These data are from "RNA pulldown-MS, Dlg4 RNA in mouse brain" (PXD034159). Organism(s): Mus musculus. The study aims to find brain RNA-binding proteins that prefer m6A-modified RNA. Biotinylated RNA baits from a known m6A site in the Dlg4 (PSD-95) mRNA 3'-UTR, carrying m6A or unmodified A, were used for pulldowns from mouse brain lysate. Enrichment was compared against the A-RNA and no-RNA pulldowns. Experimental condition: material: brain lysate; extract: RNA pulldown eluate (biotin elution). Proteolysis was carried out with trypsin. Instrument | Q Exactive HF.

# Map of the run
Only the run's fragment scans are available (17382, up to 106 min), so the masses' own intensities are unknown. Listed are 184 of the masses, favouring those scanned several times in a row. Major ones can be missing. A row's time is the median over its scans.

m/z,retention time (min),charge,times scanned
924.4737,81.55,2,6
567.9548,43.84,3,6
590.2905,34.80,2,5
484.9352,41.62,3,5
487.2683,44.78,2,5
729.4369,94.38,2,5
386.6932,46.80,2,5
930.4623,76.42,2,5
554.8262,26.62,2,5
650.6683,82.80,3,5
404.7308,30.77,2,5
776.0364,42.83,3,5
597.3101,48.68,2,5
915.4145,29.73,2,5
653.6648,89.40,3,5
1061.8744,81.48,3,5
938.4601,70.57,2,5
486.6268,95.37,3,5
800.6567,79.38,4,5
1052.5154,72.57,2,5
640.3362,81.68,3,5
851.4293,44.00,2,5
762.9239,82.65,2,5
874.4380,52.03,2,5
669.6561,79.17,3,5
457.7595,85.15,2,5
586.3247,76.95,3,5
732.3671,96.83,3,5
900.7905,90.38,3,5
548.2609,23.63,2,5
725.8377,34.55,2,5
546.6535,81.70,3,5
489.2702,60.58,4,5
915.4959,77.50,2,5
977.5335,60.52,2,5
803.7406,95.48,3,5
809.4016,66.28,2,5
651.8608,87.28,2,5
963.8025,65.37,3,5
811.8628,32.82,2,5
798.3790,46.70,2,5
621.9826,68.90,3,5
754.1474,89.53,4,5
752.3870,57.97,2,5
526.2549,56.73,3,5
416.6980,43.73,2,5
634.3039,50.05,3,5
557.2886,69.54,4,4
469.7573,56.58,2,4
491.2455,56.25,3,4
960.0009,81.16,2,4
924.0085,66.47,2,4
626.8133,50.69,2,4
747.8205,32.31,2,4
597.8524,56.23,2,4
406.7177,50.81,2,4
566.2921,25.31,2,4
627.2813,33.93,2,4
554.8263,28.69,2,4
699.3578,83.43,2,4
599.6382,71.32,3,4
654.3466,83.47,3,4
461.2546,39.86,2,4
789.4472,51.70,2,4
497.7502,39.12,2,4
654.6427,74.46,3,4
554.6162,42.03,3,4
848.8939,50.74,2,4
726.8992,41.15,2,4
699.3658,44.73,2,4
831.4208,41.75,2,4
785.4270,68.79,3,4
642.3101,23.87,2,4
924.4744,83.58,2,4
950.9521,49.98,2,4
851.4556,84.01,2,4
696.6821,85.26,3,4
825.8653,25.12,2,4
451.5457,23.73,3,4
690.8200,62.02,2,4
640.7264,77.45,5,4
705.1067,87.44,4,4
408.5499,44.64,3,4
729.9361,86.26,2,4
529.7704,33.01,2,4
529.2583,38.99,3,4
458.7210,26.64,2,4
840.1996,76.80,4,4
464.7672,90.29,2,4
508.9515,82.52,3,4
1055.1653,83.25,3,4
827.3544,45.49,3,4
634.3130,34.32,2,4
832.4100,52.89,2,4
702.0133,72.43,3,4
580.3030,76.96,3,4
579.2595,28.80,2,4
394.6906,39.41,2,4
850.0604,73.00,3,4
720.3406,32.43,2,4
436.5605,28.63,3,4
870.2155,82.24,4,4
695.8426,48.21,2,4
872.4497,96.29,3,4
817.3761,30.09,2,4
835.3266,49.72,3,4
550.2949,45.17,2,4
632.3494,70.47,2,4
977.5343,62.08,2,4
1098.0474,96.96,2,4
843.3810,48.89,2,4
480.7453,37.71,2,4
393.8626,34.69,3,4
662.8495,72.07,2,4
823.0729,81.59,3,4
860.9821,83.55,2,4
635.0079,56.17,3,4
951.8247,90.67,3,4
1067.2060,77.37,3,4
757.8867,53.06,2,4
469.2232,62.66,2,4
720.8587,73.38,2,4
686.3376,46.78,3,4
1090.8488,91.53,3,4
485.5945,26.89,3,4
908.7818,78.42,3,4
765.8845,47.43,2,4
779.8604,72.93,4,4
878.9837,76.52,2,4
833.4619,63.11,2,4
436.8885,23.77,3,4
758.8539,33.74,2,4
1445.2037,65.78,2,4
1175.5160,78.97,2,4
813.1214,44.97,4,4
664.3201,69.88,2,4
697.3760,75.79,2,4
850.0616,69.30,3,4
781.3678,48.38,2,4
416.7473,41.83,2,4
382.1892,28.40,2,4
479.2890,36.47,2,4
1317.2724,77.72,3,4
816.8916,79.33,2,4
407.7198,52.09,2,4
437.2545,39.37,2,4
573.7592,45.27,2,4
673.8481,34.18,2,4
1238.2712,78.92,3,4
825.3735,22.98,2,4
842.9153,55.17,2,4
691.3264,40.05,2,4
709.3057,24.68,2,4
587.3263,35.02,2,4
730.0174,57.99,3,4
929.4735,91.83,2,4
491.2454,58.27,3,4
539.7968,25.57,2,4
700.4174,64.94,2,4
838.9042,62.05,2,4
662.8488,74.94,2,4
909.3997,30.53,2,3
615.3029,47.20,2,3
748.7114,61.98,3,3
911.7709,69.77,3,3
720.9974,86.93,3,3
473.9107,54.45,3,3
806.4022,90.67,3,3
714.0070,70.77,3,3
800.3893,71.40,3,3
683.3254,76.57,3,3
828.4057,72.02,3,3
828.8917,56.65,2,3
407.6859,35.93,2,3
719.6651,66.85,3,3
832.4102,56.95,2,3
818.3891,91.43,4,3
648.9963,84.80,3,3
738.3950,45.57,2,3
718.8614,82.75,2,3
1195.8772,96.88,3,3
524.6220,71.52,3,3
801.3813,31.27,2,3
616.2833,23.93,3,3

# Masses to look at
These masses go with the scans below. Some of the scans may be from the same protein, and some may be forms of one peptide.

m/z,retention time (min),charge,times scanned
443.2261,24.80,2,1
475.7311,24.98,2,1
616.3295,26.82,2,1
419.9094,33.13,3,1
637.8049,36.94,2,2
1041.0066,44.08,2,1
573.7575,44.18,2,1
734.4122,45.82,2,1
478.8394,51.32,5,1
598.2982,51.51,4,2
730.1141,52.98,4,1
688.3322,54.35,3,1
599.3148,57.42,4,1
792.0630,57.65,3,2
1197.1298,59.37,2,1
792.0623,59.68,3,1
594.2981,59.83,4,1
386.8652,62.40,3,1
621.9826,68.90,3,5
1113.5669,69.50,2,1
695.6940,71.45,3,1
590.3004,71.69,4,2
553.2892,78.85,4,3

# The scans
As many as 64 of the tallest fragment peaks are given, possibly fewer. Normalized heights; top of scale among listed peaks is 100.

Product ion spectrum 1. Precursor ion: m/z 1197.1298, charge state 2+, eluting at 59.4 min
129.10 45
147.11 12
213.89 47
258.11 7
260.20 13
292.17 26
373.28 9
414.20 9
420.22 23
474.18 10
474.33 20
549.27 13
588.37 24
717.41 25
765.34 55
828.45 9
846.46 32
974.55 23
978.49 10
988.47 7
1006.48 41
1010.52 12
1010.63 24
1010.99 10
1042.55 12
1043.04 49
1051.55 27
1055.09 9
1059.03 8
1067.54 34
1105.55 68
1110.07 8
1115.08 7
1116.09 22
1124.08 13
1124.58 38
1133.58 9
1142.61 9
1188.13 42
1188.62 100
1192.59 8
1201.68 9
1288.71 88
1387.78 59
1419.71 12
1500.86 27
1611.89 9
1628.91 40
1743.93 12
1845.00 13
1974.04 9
Top candidate: YKQETDQLVSNLKEENTLLK
Certainty: 99%
Interpreted peaks:
ion	m/z
y1	147.11
y2	260.20
y3	373.28
y4	474.33
y5	588.37
y6	717.41
y7	846.46
y8	974.55
y10	1201.68
y11	1288.71
y12	1387.78
y13	1500.86
y14	1628.91
y15	1743.93
y16	1845.00
y17	1974.04
y18 2+	1051.55
b2	292.17
b3	420.22
b4	549.27
b6	765.34
b8	1006.48
b9	1105.55
b10	1192.59
b12	1419.71
b17 2+	1010.99
b18 2+	1067.54
b19 2+	1124.08
y1-H2O	129.10
y7-H2O	828.45
y14-NH3	1611.89
y18-H2O 2+	1042.55
y18-NH3 2+	1043.04
b8-H2O	988.47
b18-NH3 2+	1059.03
b19-H2O 2+	1115.08
a8	978.49
parent-H2O 2+	1188.13
parent-NH3 2+	1188.62
int(QE)	258.11
int(QETD)	474.18

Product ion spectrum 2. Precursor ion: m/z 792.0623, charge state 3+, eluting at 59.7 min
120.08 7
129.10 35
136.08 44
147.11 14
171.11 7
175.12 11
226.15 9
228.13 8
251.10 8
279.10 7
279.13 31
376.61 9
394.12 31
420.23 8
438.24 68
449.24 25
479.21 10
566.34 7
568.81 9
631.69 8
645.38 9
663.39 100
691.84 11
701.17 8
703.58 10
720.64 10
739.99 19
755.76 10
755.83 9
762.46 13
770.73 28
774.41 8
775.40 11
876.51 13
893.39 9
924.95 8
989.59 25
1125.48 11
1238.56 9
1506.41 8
Top candidate: YDDLKEEMTLM(ox)LNVPKPGHK
Certainty: 99%
Interpreted peaks:
ion	m/z
y1	147.11
y4	438.24
y5	566.34
y6	663.39
y7	762.46
y8	876.51
y9	989.59
y10 2+	568.81
b2	279.10
b3	394.12
b7	893.39
b9	1125.48
b10	1238.56
y1-H2O	129.10
y4-H2O	420.23
a2	251.10
parent-CH4SO 3+	770.73
int(PK)	226.15
int(LN)	228.13
imm Y	136.08

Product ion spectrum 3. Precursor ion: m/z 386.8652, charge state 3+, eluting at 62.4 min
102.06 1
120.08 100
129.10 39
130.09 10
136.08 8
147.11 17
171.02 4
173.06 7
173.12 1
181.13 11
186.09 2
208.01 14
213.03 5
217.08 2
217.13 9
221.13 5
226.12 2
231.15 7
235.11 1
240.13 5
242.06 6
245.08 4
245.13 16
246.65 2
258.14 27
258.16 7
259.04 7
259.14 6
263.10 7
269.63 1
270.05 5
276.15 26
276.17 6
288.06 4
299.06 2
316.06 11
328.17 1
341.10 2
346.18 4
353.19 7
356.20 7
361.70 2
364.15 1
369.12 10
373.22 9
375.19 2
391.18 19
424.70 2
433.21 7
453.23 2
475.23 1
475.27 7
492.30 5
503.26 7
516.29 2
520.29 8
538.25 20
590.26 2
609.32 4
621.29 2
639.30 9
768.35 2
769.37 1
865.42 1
Top candidate: KFPFTFDEK
Certainty: 99%
Interpreted peaks:
ion	m/z
y1	147.11
y2	276.15
y3	391.18
y4	538.25
y4 2+	269.63
y5	639.30
b2	276.17
b3	373.22
b4	520.29
y1-H2O	129.10
y1-NH3	130.09
y2-H2O	258.14
y5-H2O	621.29
y6-H2O	768.35
b2-H2O	258.16
b2-NH3	259.14
b3-NH3	356.20
b4-NH3	503.26
b7-H2O	865.42
a4	492.30
int(DE-CO)	217.08
int(FP-CO)	217.13
int(FD-CO)	235.11
int(DE)	245.08
int(FP)	245.13
int(FD)	263.10
int(PFT-H2O)	328.17
int(PFT)	346.18
int(TFD)	364.15
imm E	102.06
imm F	120.08

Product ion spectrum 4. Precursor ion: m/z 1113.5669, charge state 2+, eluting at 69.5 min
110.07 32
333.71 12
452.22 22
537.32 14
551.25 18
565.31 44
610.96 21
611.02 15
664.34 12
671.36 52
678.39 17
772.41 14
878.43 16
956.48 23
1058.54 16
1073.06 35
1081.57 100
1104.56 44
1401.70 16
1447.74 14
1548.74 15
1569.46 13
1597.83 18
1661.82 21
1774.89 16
Top candidate: NSLHLLM(ox)ETLNATTPHYVR
Certainty: 90%
Interpreted peaks:
ion	m/z
y5	671.36
y6	772.41
y9	1058.54
y12	1401.70
y13	1548.74
y14	1661.82
y15	1774.89
y16 2+	956.48
b4	452.22
b5	565.31
b6	678.39
y14-CH4SO	1597.83
a5	537.32
parent-CH4SO 2+	1081.57
parent-H2O 2+	1104.56
imm H	110.07

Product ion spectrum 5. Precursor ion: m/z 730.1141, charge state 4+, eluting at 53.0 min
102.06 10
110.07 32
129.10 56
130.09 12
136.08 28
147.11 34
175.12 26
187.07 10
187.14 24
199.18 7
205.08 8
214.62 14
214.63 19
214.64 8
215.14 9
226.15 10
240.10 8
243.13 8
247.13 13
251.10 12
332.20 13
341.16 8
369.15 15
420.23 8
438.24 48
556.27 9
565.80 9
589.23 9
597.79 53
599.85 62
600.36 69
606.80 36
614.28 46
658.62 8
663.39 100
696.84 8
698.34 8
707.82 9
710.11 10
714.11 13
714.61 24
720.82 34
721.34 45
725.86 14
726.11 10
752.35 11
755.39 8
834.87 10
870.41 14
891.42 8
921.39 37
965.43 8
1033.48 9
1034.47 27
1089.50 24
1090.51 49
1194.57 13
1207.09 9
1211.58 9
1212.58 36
Compared with scan 2, the neutral mass is about 543.26 Da heavier. Shared peaks include that scan's y1, y4 and y6.
Top candidate: LEERYDDLKEEM(ox)TLM(ox)LNVPKPGHK
Certainty: 90%
Interpreted peaks:
ion	m/z
y1	147.11
y4	438.24
y6	663.39
y6 2+	332.20
b2	243.13
b7	921.39
b8	1034.47
b13 2+	834.87
b14 2+	891.42
b18 3+	752.35
y1-H2O	129.10
y1-NH3	130.09
y4-H2O	420.23
a2	215.14
parent-CH4SO 4+	714.11
parent-NH3 4+	725.86
imm E	102.06
imm H	110.07
imm Y	136.08
parent-NH3 4+ iso1	726.11

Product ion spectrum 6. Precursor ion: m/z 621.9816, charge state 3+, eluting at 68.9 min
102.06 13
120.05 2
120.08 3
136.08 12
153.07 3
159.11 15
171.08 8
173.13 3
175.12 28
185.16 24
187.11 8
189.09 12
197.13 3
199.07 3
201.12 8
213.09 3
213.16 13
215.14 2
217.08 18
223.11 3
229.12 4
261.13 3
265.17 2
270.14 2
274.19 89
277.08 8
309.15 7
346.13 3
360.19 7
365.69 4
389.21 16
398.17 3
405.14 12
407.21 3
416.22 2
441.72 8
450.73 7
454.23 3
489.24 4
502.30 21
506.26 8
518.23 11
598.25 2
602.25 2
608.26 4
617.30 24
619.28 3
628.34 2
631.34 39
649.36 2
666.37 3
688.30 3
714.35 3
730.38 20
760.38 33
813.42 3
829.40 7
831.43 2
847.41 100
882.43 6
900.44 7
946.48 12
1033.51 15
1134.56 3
Top candidate: VLM(ox)EQLTSVSEELDVR
Certainty: 99%
Interpreted peaks:
ion	m/z
y1	175.12
y2	274.19
y3	389.21
y4	502.30
y5	631.34
y6	760.38
y7	847.41
y8	946.48
y9	1033.51
y10	1134.56
b2	213.16
b3	360.19
b4	489.24
b5	617.30
b6	730.38
b7	831.43
y7-H2O	829.40
b7-H2O	813.42
b8-H2O	900.44
a2	185.16
int(SV-CO)	159.11
int(TS-H2O)	171.08
int(SV)	187.11
int(TS)	189.09
int(LT-H2O)	197.13
int(SE-H2O)	199.07
int(LD-CO)	201.12
int(LT)	215.14
int(SE)	217.08
int(LD)	229.12
int(LM(ox))	261.13
int(M(ox)E)	277.08
int(SEE)	346.13
int(M(ox)EQ)	405.14
int(LM(ox)EQ)	518.23
imm E	102.06

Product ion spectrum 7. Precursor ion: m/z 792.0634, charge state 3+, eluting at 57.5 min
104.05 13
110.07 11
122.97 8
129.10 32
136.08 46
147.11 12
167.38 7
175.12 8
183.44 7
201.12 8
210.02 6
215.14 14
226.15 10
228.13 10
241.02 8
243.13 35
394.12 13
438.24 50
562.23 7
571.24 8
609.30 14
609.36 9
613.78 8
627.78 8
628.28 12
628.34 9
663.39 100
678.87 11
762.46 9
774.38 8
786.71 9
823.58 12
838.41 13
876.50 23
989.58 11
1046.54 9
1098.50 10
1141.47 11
The same precursor as scan 2, but 2 min earlier. A modification may sit on another residue here, which would move the fragments between the two sites. Shared peaks include scan 2's b3, y1, y4, y6, y7, y8 and y9.
Top candidate: YDDLKEEM(ox)TLMLNVPKPGHK
Certainty: 85%
Alternative assignments: something else, probability 15%
Interpreted peaks:
ion	m/z
y1	147.11
y4	438.24
y6	663.39
y7	762.46
y8	876.50
y9	989.58
b3	394.12
b9	1141.47
b9 2+	571.24
b10 2+	627.78
y1-H2O	129.10
b9-H2O 2+	562.23
int(TL)	215.14
int(PK)	226.15
int(LN)	228.13
imm M	104.05
imm H	110.07
imm Y	136.08
b10 2+ iso1	628.28

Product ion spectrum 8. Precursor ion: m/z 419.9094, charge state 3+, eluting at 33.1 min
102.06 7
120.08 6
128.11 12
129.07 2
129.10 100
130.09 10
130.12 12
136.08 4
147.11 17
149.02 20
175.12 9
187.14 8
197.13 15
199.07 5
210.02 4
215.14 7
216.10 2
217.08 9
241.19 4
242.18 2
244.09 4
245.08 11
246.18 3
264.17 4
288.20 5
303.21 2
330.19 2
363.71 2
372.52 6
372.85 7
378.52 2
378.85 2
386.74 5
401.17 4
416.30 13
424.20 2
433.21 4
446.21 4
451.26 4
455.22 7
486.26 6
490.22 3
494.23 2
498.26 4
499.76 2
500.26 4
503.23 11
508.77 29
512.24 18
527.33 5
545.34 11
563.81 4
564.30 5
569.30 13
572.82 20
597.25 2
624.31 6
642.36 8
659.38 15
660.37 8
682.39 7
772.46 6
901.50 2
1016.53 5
Top candidate: LKN(deam)ELNELRK
Certainty: 99%
Interpreted peaks:
ion	m/z
y1	147.11
y2	303.21
y3	416.30
y4	545.34
y5	659.38
y5 2+	330.19
y6	772.46
y6 2+	386.74
y7	901.50
y7 2+	451.26
y8	1016.53
y8 2+	508.77
y9 2+	572.82
b2	242.18
b4	486.26
y1-H2O	129.10
y1-NH3	130.09
y4-H2O	527.33
y4-H2O 2+	264.17
y5-NH3	642.36
y8-H2O 2+	499.76
y8-NH3 2+	500.26
y9-H2O 2+	563.81
y9-NH3 2+	564.30
imm E	102.06

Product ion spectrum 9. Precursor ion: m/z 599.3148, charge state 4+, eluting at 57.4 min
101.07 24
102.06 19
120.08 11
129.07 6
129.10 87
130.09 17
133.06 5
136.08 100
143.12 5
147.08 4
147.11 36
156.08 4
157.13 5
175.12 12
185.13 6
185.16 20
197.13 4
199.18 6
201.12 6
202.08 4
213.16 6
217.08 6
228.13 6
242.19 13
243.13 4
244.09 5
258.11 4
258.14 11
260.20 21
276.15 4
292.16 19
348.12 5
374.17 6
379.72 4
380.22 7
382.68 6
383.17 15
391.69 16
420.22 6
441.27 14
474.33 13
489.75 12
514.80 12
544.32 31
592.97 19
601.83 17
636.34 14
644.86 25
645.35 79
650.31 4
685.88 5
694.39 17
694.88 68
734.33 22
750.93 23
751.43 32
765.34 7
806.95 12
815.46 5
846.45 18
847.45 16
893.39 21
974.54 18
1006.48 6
Against scan 1, the neutral mass is about 0.99 Da heavier. Shared peaks include scan 1's b3, b6, b8, y1, y2, y4, y7 and y8.
Top candidate: YKQETDQLVSN(deam)LKEENTLLK
Certainty: 98%
Interpreted peaks:
ion	m/z
y1	147.11
y2	260.20
y4	474.33
y7	846.45
y8	974.54
y9 2+	544.32
y10 2+	601.83
y11 2+	645.35
y12 2+	694.88
y13 2+	751.43
y14 2+	815.46
b2	292.16
b3	420.22
b5	650.31
b6	765.34
b6 2+	383.17
b7	893.39
b8	1006.48
y1-H2O	129.10
y1-NH3	130.09
y2-H2O	242.19
y11-H2O 2+	636.34
y12-H2O 2+	685.88
y14-NH3 2+	806.95
b6-H2O 2+	374.17
int(LV-CO)	185.16
int(LV)	213.16
int(TD)	217.08
int(DQ)	244.09
int(QE)	258.11
int(KE)	258.14
imm Q	101.07
imm E	102.06
imm Y	136.08

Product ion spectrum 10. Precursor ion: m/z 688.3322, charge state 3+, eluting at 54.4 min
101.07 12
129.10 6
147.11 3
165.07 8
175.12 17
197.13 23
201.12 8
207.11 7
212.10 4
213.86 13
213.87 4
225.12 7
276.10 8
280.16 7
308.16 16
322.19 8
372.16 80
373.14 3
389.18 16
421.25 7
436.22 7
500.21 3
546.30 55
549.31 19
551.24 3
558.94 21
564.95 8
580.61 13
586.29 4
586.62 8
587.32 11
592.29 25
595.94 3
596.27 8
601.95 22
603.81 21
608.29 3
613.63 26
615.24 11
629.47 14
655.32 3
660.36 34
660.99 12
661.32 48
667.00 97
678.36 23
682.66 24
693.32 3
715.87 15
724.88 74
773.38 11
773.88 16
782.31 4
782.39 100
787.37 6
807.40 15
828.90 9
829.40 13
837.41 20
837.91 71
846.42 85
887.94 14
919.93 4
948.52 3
Top candidate: (pyro)-QLM(ox)QDELDRKEEQVFR
Certainty: 99%
Interpreted peaks:
ion	m/z
y1	175.12
y2	322.19
y3	421.25
y4	549.31
y5	678.36
y6	807.40
y8 2+	546.30
y9 2+	603.81
y10 2+	660.36
y11 2+	724.88
y12 2+	782.39
y13 2+	846.42
y14 2+	919.93
y14 3+	613.63
b2	225.12
b3	372.16
b4	500.21
b5	615.24
b11 2+	693.32
y11-H2O 2+	715.87
y12-H2O 2+	773.38
y12-NH3 2+	773.88
y13-H2O 2+	837.41
y13-NH3 2+	837.91
y14-CH4SO 2+	887.94
b2-H2O	207.11
b3-CH4SO	308.16
b4-CH4SO	436.22
b5-CH4SO	551.24
a2	197.13
parent-CH4SO 3+	667.00
parent-NH3 3+	682.66
int(M(ox)Q)	276.10
int(QDE)	373.14
int(LM(ox)Q)	389.18
imm Q	101.07

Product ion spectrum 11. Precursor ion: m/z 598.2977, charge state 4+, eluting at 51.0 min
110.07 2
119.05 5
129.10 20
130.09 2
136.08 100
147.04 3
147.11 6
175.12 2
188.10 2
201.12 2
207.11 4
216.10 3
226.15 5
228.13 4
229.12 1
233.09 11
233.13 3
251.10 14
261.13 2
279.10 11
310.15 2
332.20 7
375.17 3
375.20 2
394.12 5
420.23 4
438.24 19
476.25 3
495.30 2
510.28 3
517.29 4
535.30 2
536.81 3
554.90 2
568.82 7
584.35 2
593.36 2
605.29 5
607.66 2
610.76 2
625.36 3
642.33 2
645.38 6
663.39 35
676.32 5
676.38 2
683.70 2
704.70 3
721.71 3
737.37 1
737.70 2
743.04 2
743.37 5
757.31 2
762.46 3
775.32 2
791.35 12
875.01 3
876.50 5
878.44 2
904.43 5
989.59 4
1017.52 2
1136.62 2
Compared with scan 7, the neutral mass is about 15.99 Da heavier. Recurring here: scan 7's b3, y1, y4, y6, y7, y8 and y9.
Top candidate: YDDLKEEM(ox)TLM(ox)LNVPKPGHK
Certainty: 99%
Interpreted peaks:
ion	m/z
y1	147.11
y4	438.24
y6	663.39
y6 2+	332.20
y7	762.46
y8	876.50
y9	989.59
y9 2+	495.30
y10	1136.62
y10 2+	568.82
y11 2+	625.36
y15 2+	878.44
y18 3+	704.70
y19 3+	743.04
b2	279.10
b3	394.12
y1-H2O	129.10
y1-NH3	130.09
y4-H2O	420.23
y10-CH4SO 2+	536.81
y11-CH4SO 2+	593.36
a2	251.10
int(DL-CO)	201.12
int(PK)	226.15
int(LN)	228.13
int(DL)	229.12
int(LM(ox)-CO)	233.13
int(LM(ox))	261.13
int(M(ox)LN)	375.17
int(PKPGH)	517.29
imm H	110.07
imm Y	136.08
y19 3+ iso1	743.37

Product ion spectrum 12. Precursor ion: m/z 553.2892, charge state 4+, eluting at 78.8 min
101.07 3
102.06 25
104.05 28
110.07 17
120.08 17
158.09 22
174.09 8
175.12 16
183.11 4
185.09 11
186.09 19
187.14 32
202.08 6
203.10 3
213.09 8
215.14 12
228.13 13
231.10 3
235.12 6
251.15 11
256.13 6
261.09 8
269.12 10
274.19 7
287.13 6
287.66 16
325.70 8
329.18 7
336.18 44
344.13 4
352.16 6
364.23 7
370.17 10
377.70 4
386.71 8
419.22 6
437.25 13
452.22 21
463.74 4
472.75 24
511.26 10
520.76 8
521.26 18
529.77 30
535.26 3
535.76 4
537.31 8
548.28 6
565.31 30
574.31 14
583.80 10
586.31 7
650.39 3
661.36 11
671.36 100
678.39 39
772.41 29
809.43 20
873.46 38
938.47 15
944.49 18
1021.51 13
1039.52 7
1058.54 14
Compared with scan 4, this peptide measures about 15.99 Da lighter. Recurring here: that scan's b4, b5, b6, y5, y6 and y9.
Top candidate: NSLHLLMETLNATTPHYVR
Certainty: 99%
Interpreted peaks:
ion	m/z
y1	175.12
y2	274.19
y3	437.25
y4	574.31
y4 2+	287.66
y5	671.36
y5 2+	336.18
y6	772.41
y6 2+	386.71
y7	873.46
y8	944.49
y8 2+	472.75
y9	1058.54
y9 2+	529.77
y10 2+	586.31
b2	202.08
b4	452.22
b5	565.31
b6	678.39
b7	809.43
b8	938.47
b9	1039.52
y1-NH3	158.09
y6-H2O 2+	377.70
y8-H2O 2+	463.74
y9-H2O 2+	520.76
y9-NH3 2+	521.26
b5-NH3	548.28
b6-NH3	661.36
b9-H2O	1021.51
b9-H2O 2+	511.26
a2	174.09
a5	537.31
a6	650.39
int(TT-H2O)	185.09
int(NA)	186.09
int(TL-CO)	187.14
int(TT)	203.10
int(ET-H2O)	213.09
int(TL)	215.14
int(LN)	228.13
int(ET)	231.10
int(PH)	235.12
int(LH)	251.15
int(ME)	261.09
int(NAT-H2O)	269.12
int(NAT)	287.13
int(TLN)	329.18
int(LHL)	364.23
imm E	102.06
imm M	104.05
imm H	110.07

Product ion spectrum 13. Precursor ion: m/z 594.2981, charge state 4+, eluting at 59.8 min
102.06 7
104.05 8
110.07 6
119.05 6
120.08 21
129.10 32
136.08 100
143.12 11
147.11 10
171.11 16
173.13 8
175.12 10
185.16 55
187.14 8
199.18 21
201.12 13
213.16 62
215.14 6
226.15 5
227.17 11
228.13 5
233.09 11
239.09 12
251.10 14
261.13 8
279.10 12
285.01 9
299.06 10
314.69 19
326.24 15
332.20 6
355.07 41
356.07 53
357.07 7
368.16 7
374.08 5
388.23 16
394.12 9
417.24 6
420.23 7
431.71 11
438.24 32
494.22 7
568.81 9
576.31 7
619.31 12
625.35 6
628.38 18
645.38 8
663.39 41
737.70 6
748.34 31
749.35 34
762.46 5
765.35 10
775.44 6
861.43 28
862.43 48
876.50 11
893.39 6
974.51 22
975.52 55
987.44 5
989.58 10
Same neutral mass as scan 2, at another charge and at about the same time. Recurring here: scan 2's b7, y1, y4, y6, y7, y8, y9 and y10 2+.
Top candidate: YDDLKEEMTLM(ox)LNVPKPGHK
Certainty: 98%
Interpreted peaks:
ion	m/z
y1	147.11
y4	438.24
y6	663.39
y6 2+	332.20
y7	762.46
y8	876.50
y9	989.58
y10 2+	568.81
y11 2+	625.35
y11 3+	417.24
y19 3+	737.70
b2	279.10
b3	394.12
b7	893.39
y1-H2O	129.10
y4-H2O	420.23
y15-H2O 2+	861.43
a2	251.10
imm E	102.06
imm M	104.05
imm H	110.07
imm Y	136.08

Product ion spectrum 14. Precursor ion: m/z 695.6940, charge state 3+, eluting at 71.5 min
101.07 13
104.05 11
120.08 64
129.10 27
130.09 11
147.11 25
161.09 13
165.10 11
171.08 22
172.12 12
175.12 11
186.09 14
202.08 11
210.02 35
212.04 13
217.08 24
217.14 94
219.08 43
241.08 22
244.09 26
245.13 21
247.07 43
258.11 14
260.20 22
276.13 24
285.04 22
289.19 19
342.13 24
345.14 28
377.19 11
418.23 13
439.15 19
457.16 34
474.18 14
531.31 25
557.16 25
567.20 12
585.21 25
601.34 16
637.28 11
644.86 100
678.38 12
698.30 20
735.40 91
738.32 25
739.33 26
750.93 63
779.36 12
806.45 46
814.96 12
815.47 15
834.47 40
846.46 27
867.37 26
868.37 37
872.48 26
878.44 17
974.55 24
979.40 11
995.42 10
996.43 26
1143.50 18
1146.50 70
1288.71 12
Against scan 1, this peptide measures about 308.18 Da lighter. Shared peaks include that scan's y1, y2, y7, y8 and y11. Moved by the same mass: that scan's b4 to 241.08 (b2 here), b6 to 457.16 (b4 here), b8 to 698.30 (b6 here).
Top candidate: (pyro)-QETDQLVSNLKEENTLLK
Certainty: 99%
Interpreted peaks:
ion	m/z
y1	147.11
y2	260.20
y7	846.46
y8	974.55
y10 2+	601.34
y11	1288.71
y11 2+	644.86
y13 2+	750.93
y14 2+	814.96
y15 2+	872.48
b2	241.08
b3	342.13
b4	457.16
b5	585.21
b6	698.30
y1-H2O	129.10
y1-NH3	130.09
y14-NH3 2+	806.45
b4-H2O	439.15
b5-H2O	567.20
b8-NH3	867.37
int(TDQ)	345.14
int(ETDQ)	474.18
imm Q	101.07
y14 2+ iso1	815.47

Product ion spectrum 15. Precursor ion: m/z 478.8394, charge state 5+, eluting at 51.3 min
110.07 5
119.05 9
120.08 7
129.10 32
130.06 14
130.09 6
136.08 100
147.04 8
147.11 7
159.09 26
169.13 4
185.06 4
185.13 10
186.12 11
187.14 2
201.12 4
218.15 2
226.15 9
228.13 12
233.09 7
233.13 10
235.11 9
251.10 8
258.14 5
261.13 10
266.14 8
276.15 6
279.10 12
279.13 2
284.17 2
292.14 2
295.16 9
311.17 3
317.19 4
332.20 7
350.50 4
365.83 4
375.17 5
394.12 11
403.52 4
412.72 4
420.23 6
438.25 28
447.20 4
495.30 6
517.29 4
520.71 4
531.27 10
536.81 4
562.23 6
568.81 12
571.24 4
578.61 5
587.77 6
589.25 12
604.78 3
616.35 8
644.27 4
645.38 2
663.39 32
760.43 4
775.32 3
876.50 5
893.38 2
Same neutral mass as scan 11, in a different charge state and at about the same time. Recurring here: that scan's b3, y1, y4, y6, y6 2+, y8, y9 2+ and y10 2+.
Top candidate: YDDLKEEM(ox)TLM(ox)LNVPKPGHK
Certainty: 99%
Interpreted peaks:
ion	m/z
y1	147.11
y2	284.17
y4	438.25
y6	663.39
y6 2+	332.20
y8	876.50
y9 2+	495.30
y10 2+	568.81
b2	279.10
b3	394.12
b7	893.38
b7 2+	447.20
b8 2+	520.71
b9 2+	571.24
y1-H2O	129.10
y1-NH3	130.09
y4-H2O	420.23
y10-CH4SO 2+	536.81
b9-H2O 2+	562.23
a2	251.10
int(PK)	226.15
int(LN)	228.13
int(LM(ox)-CO)	233.13
int(KE)	258.14
int(LM(ox))	261.13
int(PGH)	292.14
int(NVP)	311.17
int(M(ox)LN)	375.17
int(PKPGH)	517.29
imm H	110.07
imm Y	136.08

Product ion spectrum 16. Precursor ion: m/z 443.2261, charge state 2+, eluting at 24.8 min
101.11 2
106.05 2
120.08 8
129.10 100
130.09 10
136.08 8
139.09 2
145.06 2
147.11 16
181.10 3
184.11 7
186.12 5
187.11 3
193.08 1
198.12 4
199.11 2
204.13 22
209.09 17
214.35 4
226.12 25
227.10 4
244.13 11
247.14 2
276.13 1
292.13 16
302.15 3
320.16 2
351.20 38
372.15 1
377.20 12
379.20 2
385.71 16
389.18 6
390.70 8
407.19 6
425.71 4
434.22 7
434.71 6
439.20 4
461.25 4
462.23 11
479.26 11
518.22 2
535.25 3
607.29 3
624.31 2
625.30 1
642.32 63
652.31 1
Top candidate: DKYQFGK
Certainty: 99%
Interpreted peaks:
ion	m/z
y1	147.11
y2	204.13
y3	351.20
y4	479.26
y5	642.32
y6 2+	385.71
b2	244.13
b3	407.19
b4	535.25
y1-H2O	129.10
y1-NH3	130.09
y2-H2O	186.12
y2-NH3	187.11
y4-H2O	461.25
y4-NH3	462.23
y5-NH3	625.30
y6-NH3 2+	377.20
b2-H2O	226.12
b2-NH3	227.10
b3-H2O	389.18
b4-NH3	518.22
a3	379.20
parent-H2O 2+	434.22
parent-NH3 2+	434.71
int(QF)	276.13
int(YQ)	292.13
int(YQF)	439.20
imm K	101.11
imm F	120.08
imm Y	136.08

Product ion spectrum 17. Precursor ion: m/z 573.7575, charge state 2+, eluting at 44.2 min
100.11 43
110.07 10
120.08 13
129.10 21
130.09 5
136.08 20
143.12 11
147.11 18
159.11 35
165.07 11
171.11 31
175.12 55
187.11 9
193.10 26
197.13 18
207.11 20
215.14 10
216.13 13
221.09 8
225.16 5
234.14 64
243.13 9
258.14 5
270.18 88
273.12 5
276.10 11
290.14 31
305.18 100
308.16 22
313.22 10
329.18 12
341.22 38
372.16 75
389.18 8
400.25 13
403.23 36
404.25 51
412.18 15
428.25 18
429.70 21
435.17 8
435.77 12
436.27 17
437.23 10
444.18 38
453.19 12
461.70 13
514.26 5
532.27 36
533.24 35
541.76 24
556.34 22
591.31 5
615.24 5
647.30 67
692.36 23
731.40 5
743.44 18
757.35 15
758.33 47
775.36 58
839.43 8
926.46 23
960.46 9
Compared with scan 10, the neutral mass is about 916.47 Da lighter. The peaks in common include that scan's b3, b5 and y1. Shifted by that mass, divided by the ion's charge: scan 10's y14 2+ to 461.70 (y7 2+ here).
Top candidate: (pyro)-QLM(ox)QDELDR
Certainty: 99%
Interpreted peaks:
ion	m/z
y1	175.12
y2	290.14
y3	403.23
y4	532.27
y5	647.30
y6	775.36
y7 2+	461.70
b3	372.16
b5	615.24
y2-NH3	273.12
y4-H2O	514.26
y6-H2O	757.35
y6-NH3	758.33
y7-CH4SO 2+	429.70
y7-NH3 2+	453.19
b2-H2O	207.11
b3-CH4SO	308.16
a2	197.13
parent-CH4SO 2+	541.76
int(LM(ox)Q)	389.18

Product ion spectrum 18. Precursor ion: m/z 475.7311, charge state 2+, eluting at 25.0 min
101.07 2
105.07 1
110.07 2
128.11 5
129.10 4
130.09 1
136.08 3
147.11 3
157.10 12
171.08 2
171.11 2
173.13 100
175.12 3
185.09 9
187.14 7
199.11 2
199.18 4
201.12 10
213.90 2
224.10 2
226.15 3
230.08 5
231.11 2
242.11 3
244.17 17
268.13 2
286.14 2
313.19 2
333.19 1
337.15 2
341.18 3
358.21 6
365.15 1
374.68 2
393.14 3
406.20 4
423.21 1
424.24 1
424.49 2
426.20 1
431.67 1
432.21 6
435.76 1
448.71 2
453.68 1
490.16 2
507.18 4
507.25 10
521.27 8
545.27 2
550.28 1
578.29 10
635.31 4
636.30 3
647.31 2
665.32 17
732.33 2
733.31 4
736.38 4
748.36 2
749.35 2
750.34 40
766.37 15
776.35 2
Top candidate: SPTSATSSGR
Certainty: 99%
Interpreted peaks:
ion	m/z
y1	175.12
y4	406.20
y5	507.25
y6	578.29
y7	665.32
y8	766.37
y9 2+	432.21
b2	185.09
b3	286.14
y7-H2O	647.31
y8-H2O	748.36
y8-H2O 2+	374.68
y9-H2O 2+	423.21
b3-H2O	268.13
b5-H2O	426.20
a2	157.10

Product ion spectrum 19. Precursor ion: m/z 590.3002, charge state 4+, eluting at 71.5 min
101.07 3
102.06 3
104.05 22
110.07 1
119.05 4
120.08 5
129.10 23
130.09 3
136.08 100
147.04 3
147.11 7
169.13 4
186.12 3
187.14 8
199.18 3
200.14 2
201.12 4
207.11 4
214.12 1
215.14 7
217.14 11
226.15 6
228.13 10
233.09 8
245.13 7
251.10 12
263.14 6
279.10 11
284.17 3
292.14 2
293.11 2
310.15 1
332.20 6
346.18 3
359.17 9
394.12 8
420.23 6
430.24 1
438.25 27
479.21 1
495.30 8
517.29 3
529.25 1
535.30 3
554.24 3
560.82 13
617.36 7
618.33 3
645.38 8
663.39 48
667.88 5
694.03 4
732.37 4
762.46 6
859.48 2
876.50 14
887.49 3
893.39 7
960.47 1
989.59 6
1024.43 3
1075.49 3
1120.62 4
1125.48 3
Compared with scan 13, this peptide measures about 15.99 Da lighter. The peaks in common include scan 13's b7, y1, y4, y6, y6 2+, y7, y8 and y9. Moved by the same mass, divided by the ion's charge: that scan's y10 2+ to 560.82, y11 2+ to 617.36, y19 3+ to 732.37.
Top candidate: YDDLKEEMTLMLNVPKPGHK
Certainty: 99%
Interpreted peaks:
ion	m/z
y1	147.11
y2	284.17
y4	438.25
y6	663.39
y6 2+	332.20
y7	762.46
y8	876.50
y9	989.59
y9 2+	495.30
y10	1120.62
y10 2+	560.82
y11 2+	617.36
y12 2+	667.88
y18 3+	694.03
y19 3+	732.37
b2	279.10
b3	394.12
b7	893.39
b8	1024.43
b9	1125.48
y1-H2O	129.10
y1-NH3	130.09
y4-H2O	420.23
y8-NH3	859.48
y8-NH3 2+	430.24
b9-H2O 2+	554.24
a2	251.10
int(NV-CO)	186.12
int(TL-CO)	187.14
int(LN-CO)	200.14
int(NV)	214.12
int(TL)	215.14
int(LM-CO)	217.14
int(PK)	226.15
int(LN)	228.13
int(LM)	245.13
int(PGH)	292.14
int(MTL)	346.18
int(MLN)	359.17
int(PKPGH)	517.29
imm E	102.06
imm M	104.05
imm H	110.07
imm Y	136.08

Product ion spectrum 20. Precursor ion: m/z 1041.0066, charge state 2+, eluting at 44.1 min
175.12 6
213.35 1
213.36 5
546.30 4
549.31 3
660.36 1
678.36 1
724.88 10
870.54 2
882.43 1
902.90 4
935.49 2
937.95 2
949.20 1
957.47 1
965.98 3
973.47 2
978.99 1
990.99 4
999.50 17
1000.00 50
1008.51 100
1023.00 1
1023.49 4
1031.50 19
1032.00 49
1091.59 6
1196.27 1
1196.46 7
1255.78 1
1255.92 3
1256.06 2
Top candidate: QLM(ox)QDELDRKEEQVFR picked at isotope +1
Certainty: 90%
Interpreted peaks:
ion	m/z
y1	175.12
y4	549.31
y5	678.36
y7	935.49
y8	1091.59
y8 2+	546.30
y10 2+	660.36
y11 2+	724.88
parent-CH4SO 2+	1008.51
parent-H2O 2+	1031.50
parent-NH3 2+	1032.00

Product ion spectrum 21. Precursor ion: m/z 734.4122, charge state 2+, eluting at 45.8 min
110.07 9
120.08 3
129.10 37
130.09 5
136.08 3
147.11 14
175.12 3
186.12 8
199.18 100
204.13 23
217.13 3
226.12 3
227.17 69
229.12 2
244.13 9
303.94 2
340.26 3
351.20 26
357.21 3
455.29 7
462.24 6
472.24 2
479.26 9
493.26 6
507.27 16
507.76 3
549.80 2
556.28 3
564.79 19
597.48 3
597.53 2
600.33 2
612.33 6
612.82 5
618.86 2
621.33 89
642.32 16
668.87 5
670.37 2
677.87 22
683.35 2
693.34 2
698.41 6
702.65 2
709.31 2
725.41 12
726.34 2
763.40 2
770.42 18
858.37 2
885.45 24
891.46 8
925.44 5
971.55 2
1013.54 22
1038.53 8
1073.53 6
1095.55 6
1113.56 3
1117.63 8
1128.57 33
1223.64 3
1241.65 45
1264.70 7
Against scan 16, this peptide measures about 582.37 Da heavier. Shared peaks include that scan's y1, y2, y3, y4 and y5. Shifted by that mass: that scan's b4 to 1117.63 (b9 here).
Top candidate: LILDKDKYQFGK
Certainty: 99%
Interpreted peaks:
ion	m/z
y1	147.11
y2	204.13
y3	351.20
y4	479.26
y5	642.32
y6	770.42
y7	885.45
y8	1013.54
y8 2+	507.27
y9	1128.57
y9 2+	564.79
y10	1241.65
y10 2+	621.33
y11 2+	677.87
b2	227.17
b3	340.26
b4	455.29
b6	698.41
b9	1117.63
b10	1264.70
y1-H2O	129.10
y1-NH3	130.09
y2-H2O	186.12
y4-NH3	462.24
y9-NH3 2+	556.28
y10-H2O	1223.64
y10-H2O 2+	612.33
y10-NH3 2+	612.82
y11-H2O 2+	668.87
b8-H2O	971.55
a2	199.18
parent-H2O 2+	725.41
int(LD)	229.12
int(DK)	244.13
int(LDK)	357.21
int(LDKD)	472.24
imm F	120.08
imm Y	136.08

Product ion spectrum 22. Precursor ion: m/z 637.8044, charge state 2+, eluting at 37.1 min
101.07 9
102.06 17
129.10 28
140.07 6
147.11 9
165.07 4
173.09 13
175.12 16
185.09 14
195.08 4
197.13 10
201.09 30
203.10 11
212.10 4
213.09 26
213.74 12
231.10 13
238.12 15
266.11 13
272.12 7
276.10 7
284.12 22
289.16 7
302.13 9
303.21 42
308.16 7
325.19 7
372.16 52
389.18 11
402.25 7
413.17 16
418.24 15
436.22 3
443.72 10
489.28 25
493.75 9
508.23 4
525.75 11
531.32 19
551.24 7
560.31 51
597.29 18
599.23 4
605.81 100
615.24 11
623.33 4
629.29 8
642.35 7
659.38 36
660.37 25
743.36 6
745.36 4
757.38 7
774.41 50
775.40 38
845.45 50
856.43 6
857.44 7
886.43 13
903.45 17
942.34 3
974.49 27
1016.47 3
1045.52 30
Relative to scan 17, this peptide measures about 128.09 Da heavier. Shared peaks include that scan's b3 and b5. Moved by the same mass: scan 17's y1 to 303.21 (y2 here), y2 to 418.24 (y3 here), y3 to 531.32 (y4 here), y4 to 660.37 (y5 here), y5 to 775.40 (y6 here).
Top candidate: (pyro)-QLM(ox)QDELDRK
Certainty: 99%
Interpreted peaks:
ion	m/z
y1	147.11
y2	303.21
y3	418.24
y4	531.32
y5	660.37
y6	775.40
y7	903.45
y8 2+	525.75
b3	372.16
b5	615.24
y1-H2O	129.10
y5-H2O	642.35
y6-H2O	757.38
y7-NH3	886.43
y7-NH3 2+	443.72
y8-CH4SO 2+	493.75
b3-CH4SO	308.16
b4-CH4SO	436.22
b5-CH4SO	551.24
a2	197.13
parent-CH4SO 2+	605.81
parent-NH3 2+	629.29
int(LM(ox)Q)	389.18
imm Q	101.07
imm E	102.06

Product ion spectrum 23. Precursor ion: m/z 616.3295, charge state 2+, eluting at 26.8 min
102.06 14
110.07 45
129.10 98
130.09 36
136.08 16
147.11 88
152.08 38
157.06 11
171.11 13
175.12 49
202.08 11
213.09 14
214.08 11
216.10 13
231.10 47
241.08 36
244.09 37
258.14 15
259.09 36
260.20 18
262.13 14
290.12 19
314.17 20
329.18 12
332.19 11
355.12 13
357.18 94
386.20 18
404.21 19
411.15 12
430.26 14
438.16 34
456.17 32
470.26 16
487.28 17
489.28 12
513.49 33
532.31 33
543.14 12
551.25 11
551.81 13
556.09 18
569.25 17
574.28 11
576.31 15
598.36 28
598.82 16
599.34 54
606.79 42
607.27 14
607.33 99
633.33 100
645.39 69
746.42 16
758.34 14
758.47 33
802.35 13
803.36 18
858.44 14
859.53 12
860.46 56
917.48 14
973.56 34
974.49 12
Top candidate: EENTLLKQEK
Certainty: 99%
Interpreted peaks:
ion	m/z
y1	147.11
y3	404.21
y4	532.31
y5	645.39
y6	758.47
y7	859.53
y7 2+	430.26
y8	973.56
y8 2+	487.28
y9 2+	551.81
b2	259.09
y1-H2O	129.10
y1-NH3	130.09
y2-H2O	258.14
y3-H2O	386.20
b2-H2O	241.08
b3-H2O	355.12
b4-H2O	456.17
b5-H2O	569.25
a1	102.06
a2	231.10
parent-H2O 2+	607.33
int(NTL)	329.18

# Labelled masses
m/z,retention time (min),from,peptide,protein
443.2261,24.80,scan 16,DKYQFGK,Myo5a
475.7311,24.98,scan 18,SPTSATSSGR,Myo5a
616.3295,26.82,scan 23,EENTLLKQEK,Myo5a
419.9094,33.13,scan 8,LKN(deam)ELNELRK,Myo5a
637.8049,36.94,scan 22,(pyro)-QLM(ox)QDELDRK,Myo5a
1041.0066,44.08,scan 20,QLM(ox)QDELDRKEEQVFR picked at isotope +1,Myo5a
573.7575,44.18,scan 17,(pyro)-QLM(ox)QDELDR,Myo5a
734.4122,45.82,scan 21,LILDKDKYQFGK,Myo5a
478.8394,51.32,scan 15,YDDLKEEM(ox)TLM(ox)LNVPKPGHK,Myo5a
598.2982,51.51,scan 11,YDDLKEEM(ox)TLM(ox)LNVPKPGHK,Myo5a
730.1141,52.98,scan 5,LEERYDDLKEEM(ox)TLM(ox)LNVPKPGHK,Myo5a
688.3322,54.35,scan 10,(pyro)-QLM(ox)QDELDRKEEQVFR,Myo5a
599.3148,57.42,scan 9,YKQETDQLVSN(deam)LKEENTLLK,Myo5a
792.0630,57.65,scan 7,YDDLKEEM(ox)TLMLNVPKPGHK,Myo5a
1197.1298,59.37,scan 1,YKQETDQLVSNLKEENTLLK,Myo5a
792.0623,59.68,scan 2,YDDLKEEMTLM(ox)LNVPKPGHK,Myo5a
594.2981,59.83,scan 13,YDDLKEEMTLM(ox)LNVPKPGHK,Myo5a
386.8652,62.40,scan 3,KFPFTFDEK,Myo5a
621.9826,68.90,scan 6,VLM(ox)EQLTSVSEELDVR,Myo5a
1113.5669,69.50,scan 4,NSLHLLM(ox)ETLNATTPHYVR,Myo5a
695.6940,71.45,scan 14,(pyro)-QETDQLVSNLKEENTLLK,Myo5a
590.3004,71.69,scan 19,YDDLKEEMTLMLNVPKPGHK,Myo5a
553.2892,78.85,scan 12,NSLHLLMETLNATTPHYVR,Myo5a

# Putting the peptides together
- Scans 1, 2, 3, 4, 5, 6, 7, 8, 9, 10, 11, 12, 13, 14, 15, 16, 17, 18, 19, 20, 21, 22 and 23: 15 peptides of Unconventional myosin-Va (Myo5a, Q99104). These scans cover residues 600-609, 641-659, 667-675, 734-745, 1016-1038, 1088-1111, 1170-1185, 1218-1227 and 1247-1262 of its 1853 residues.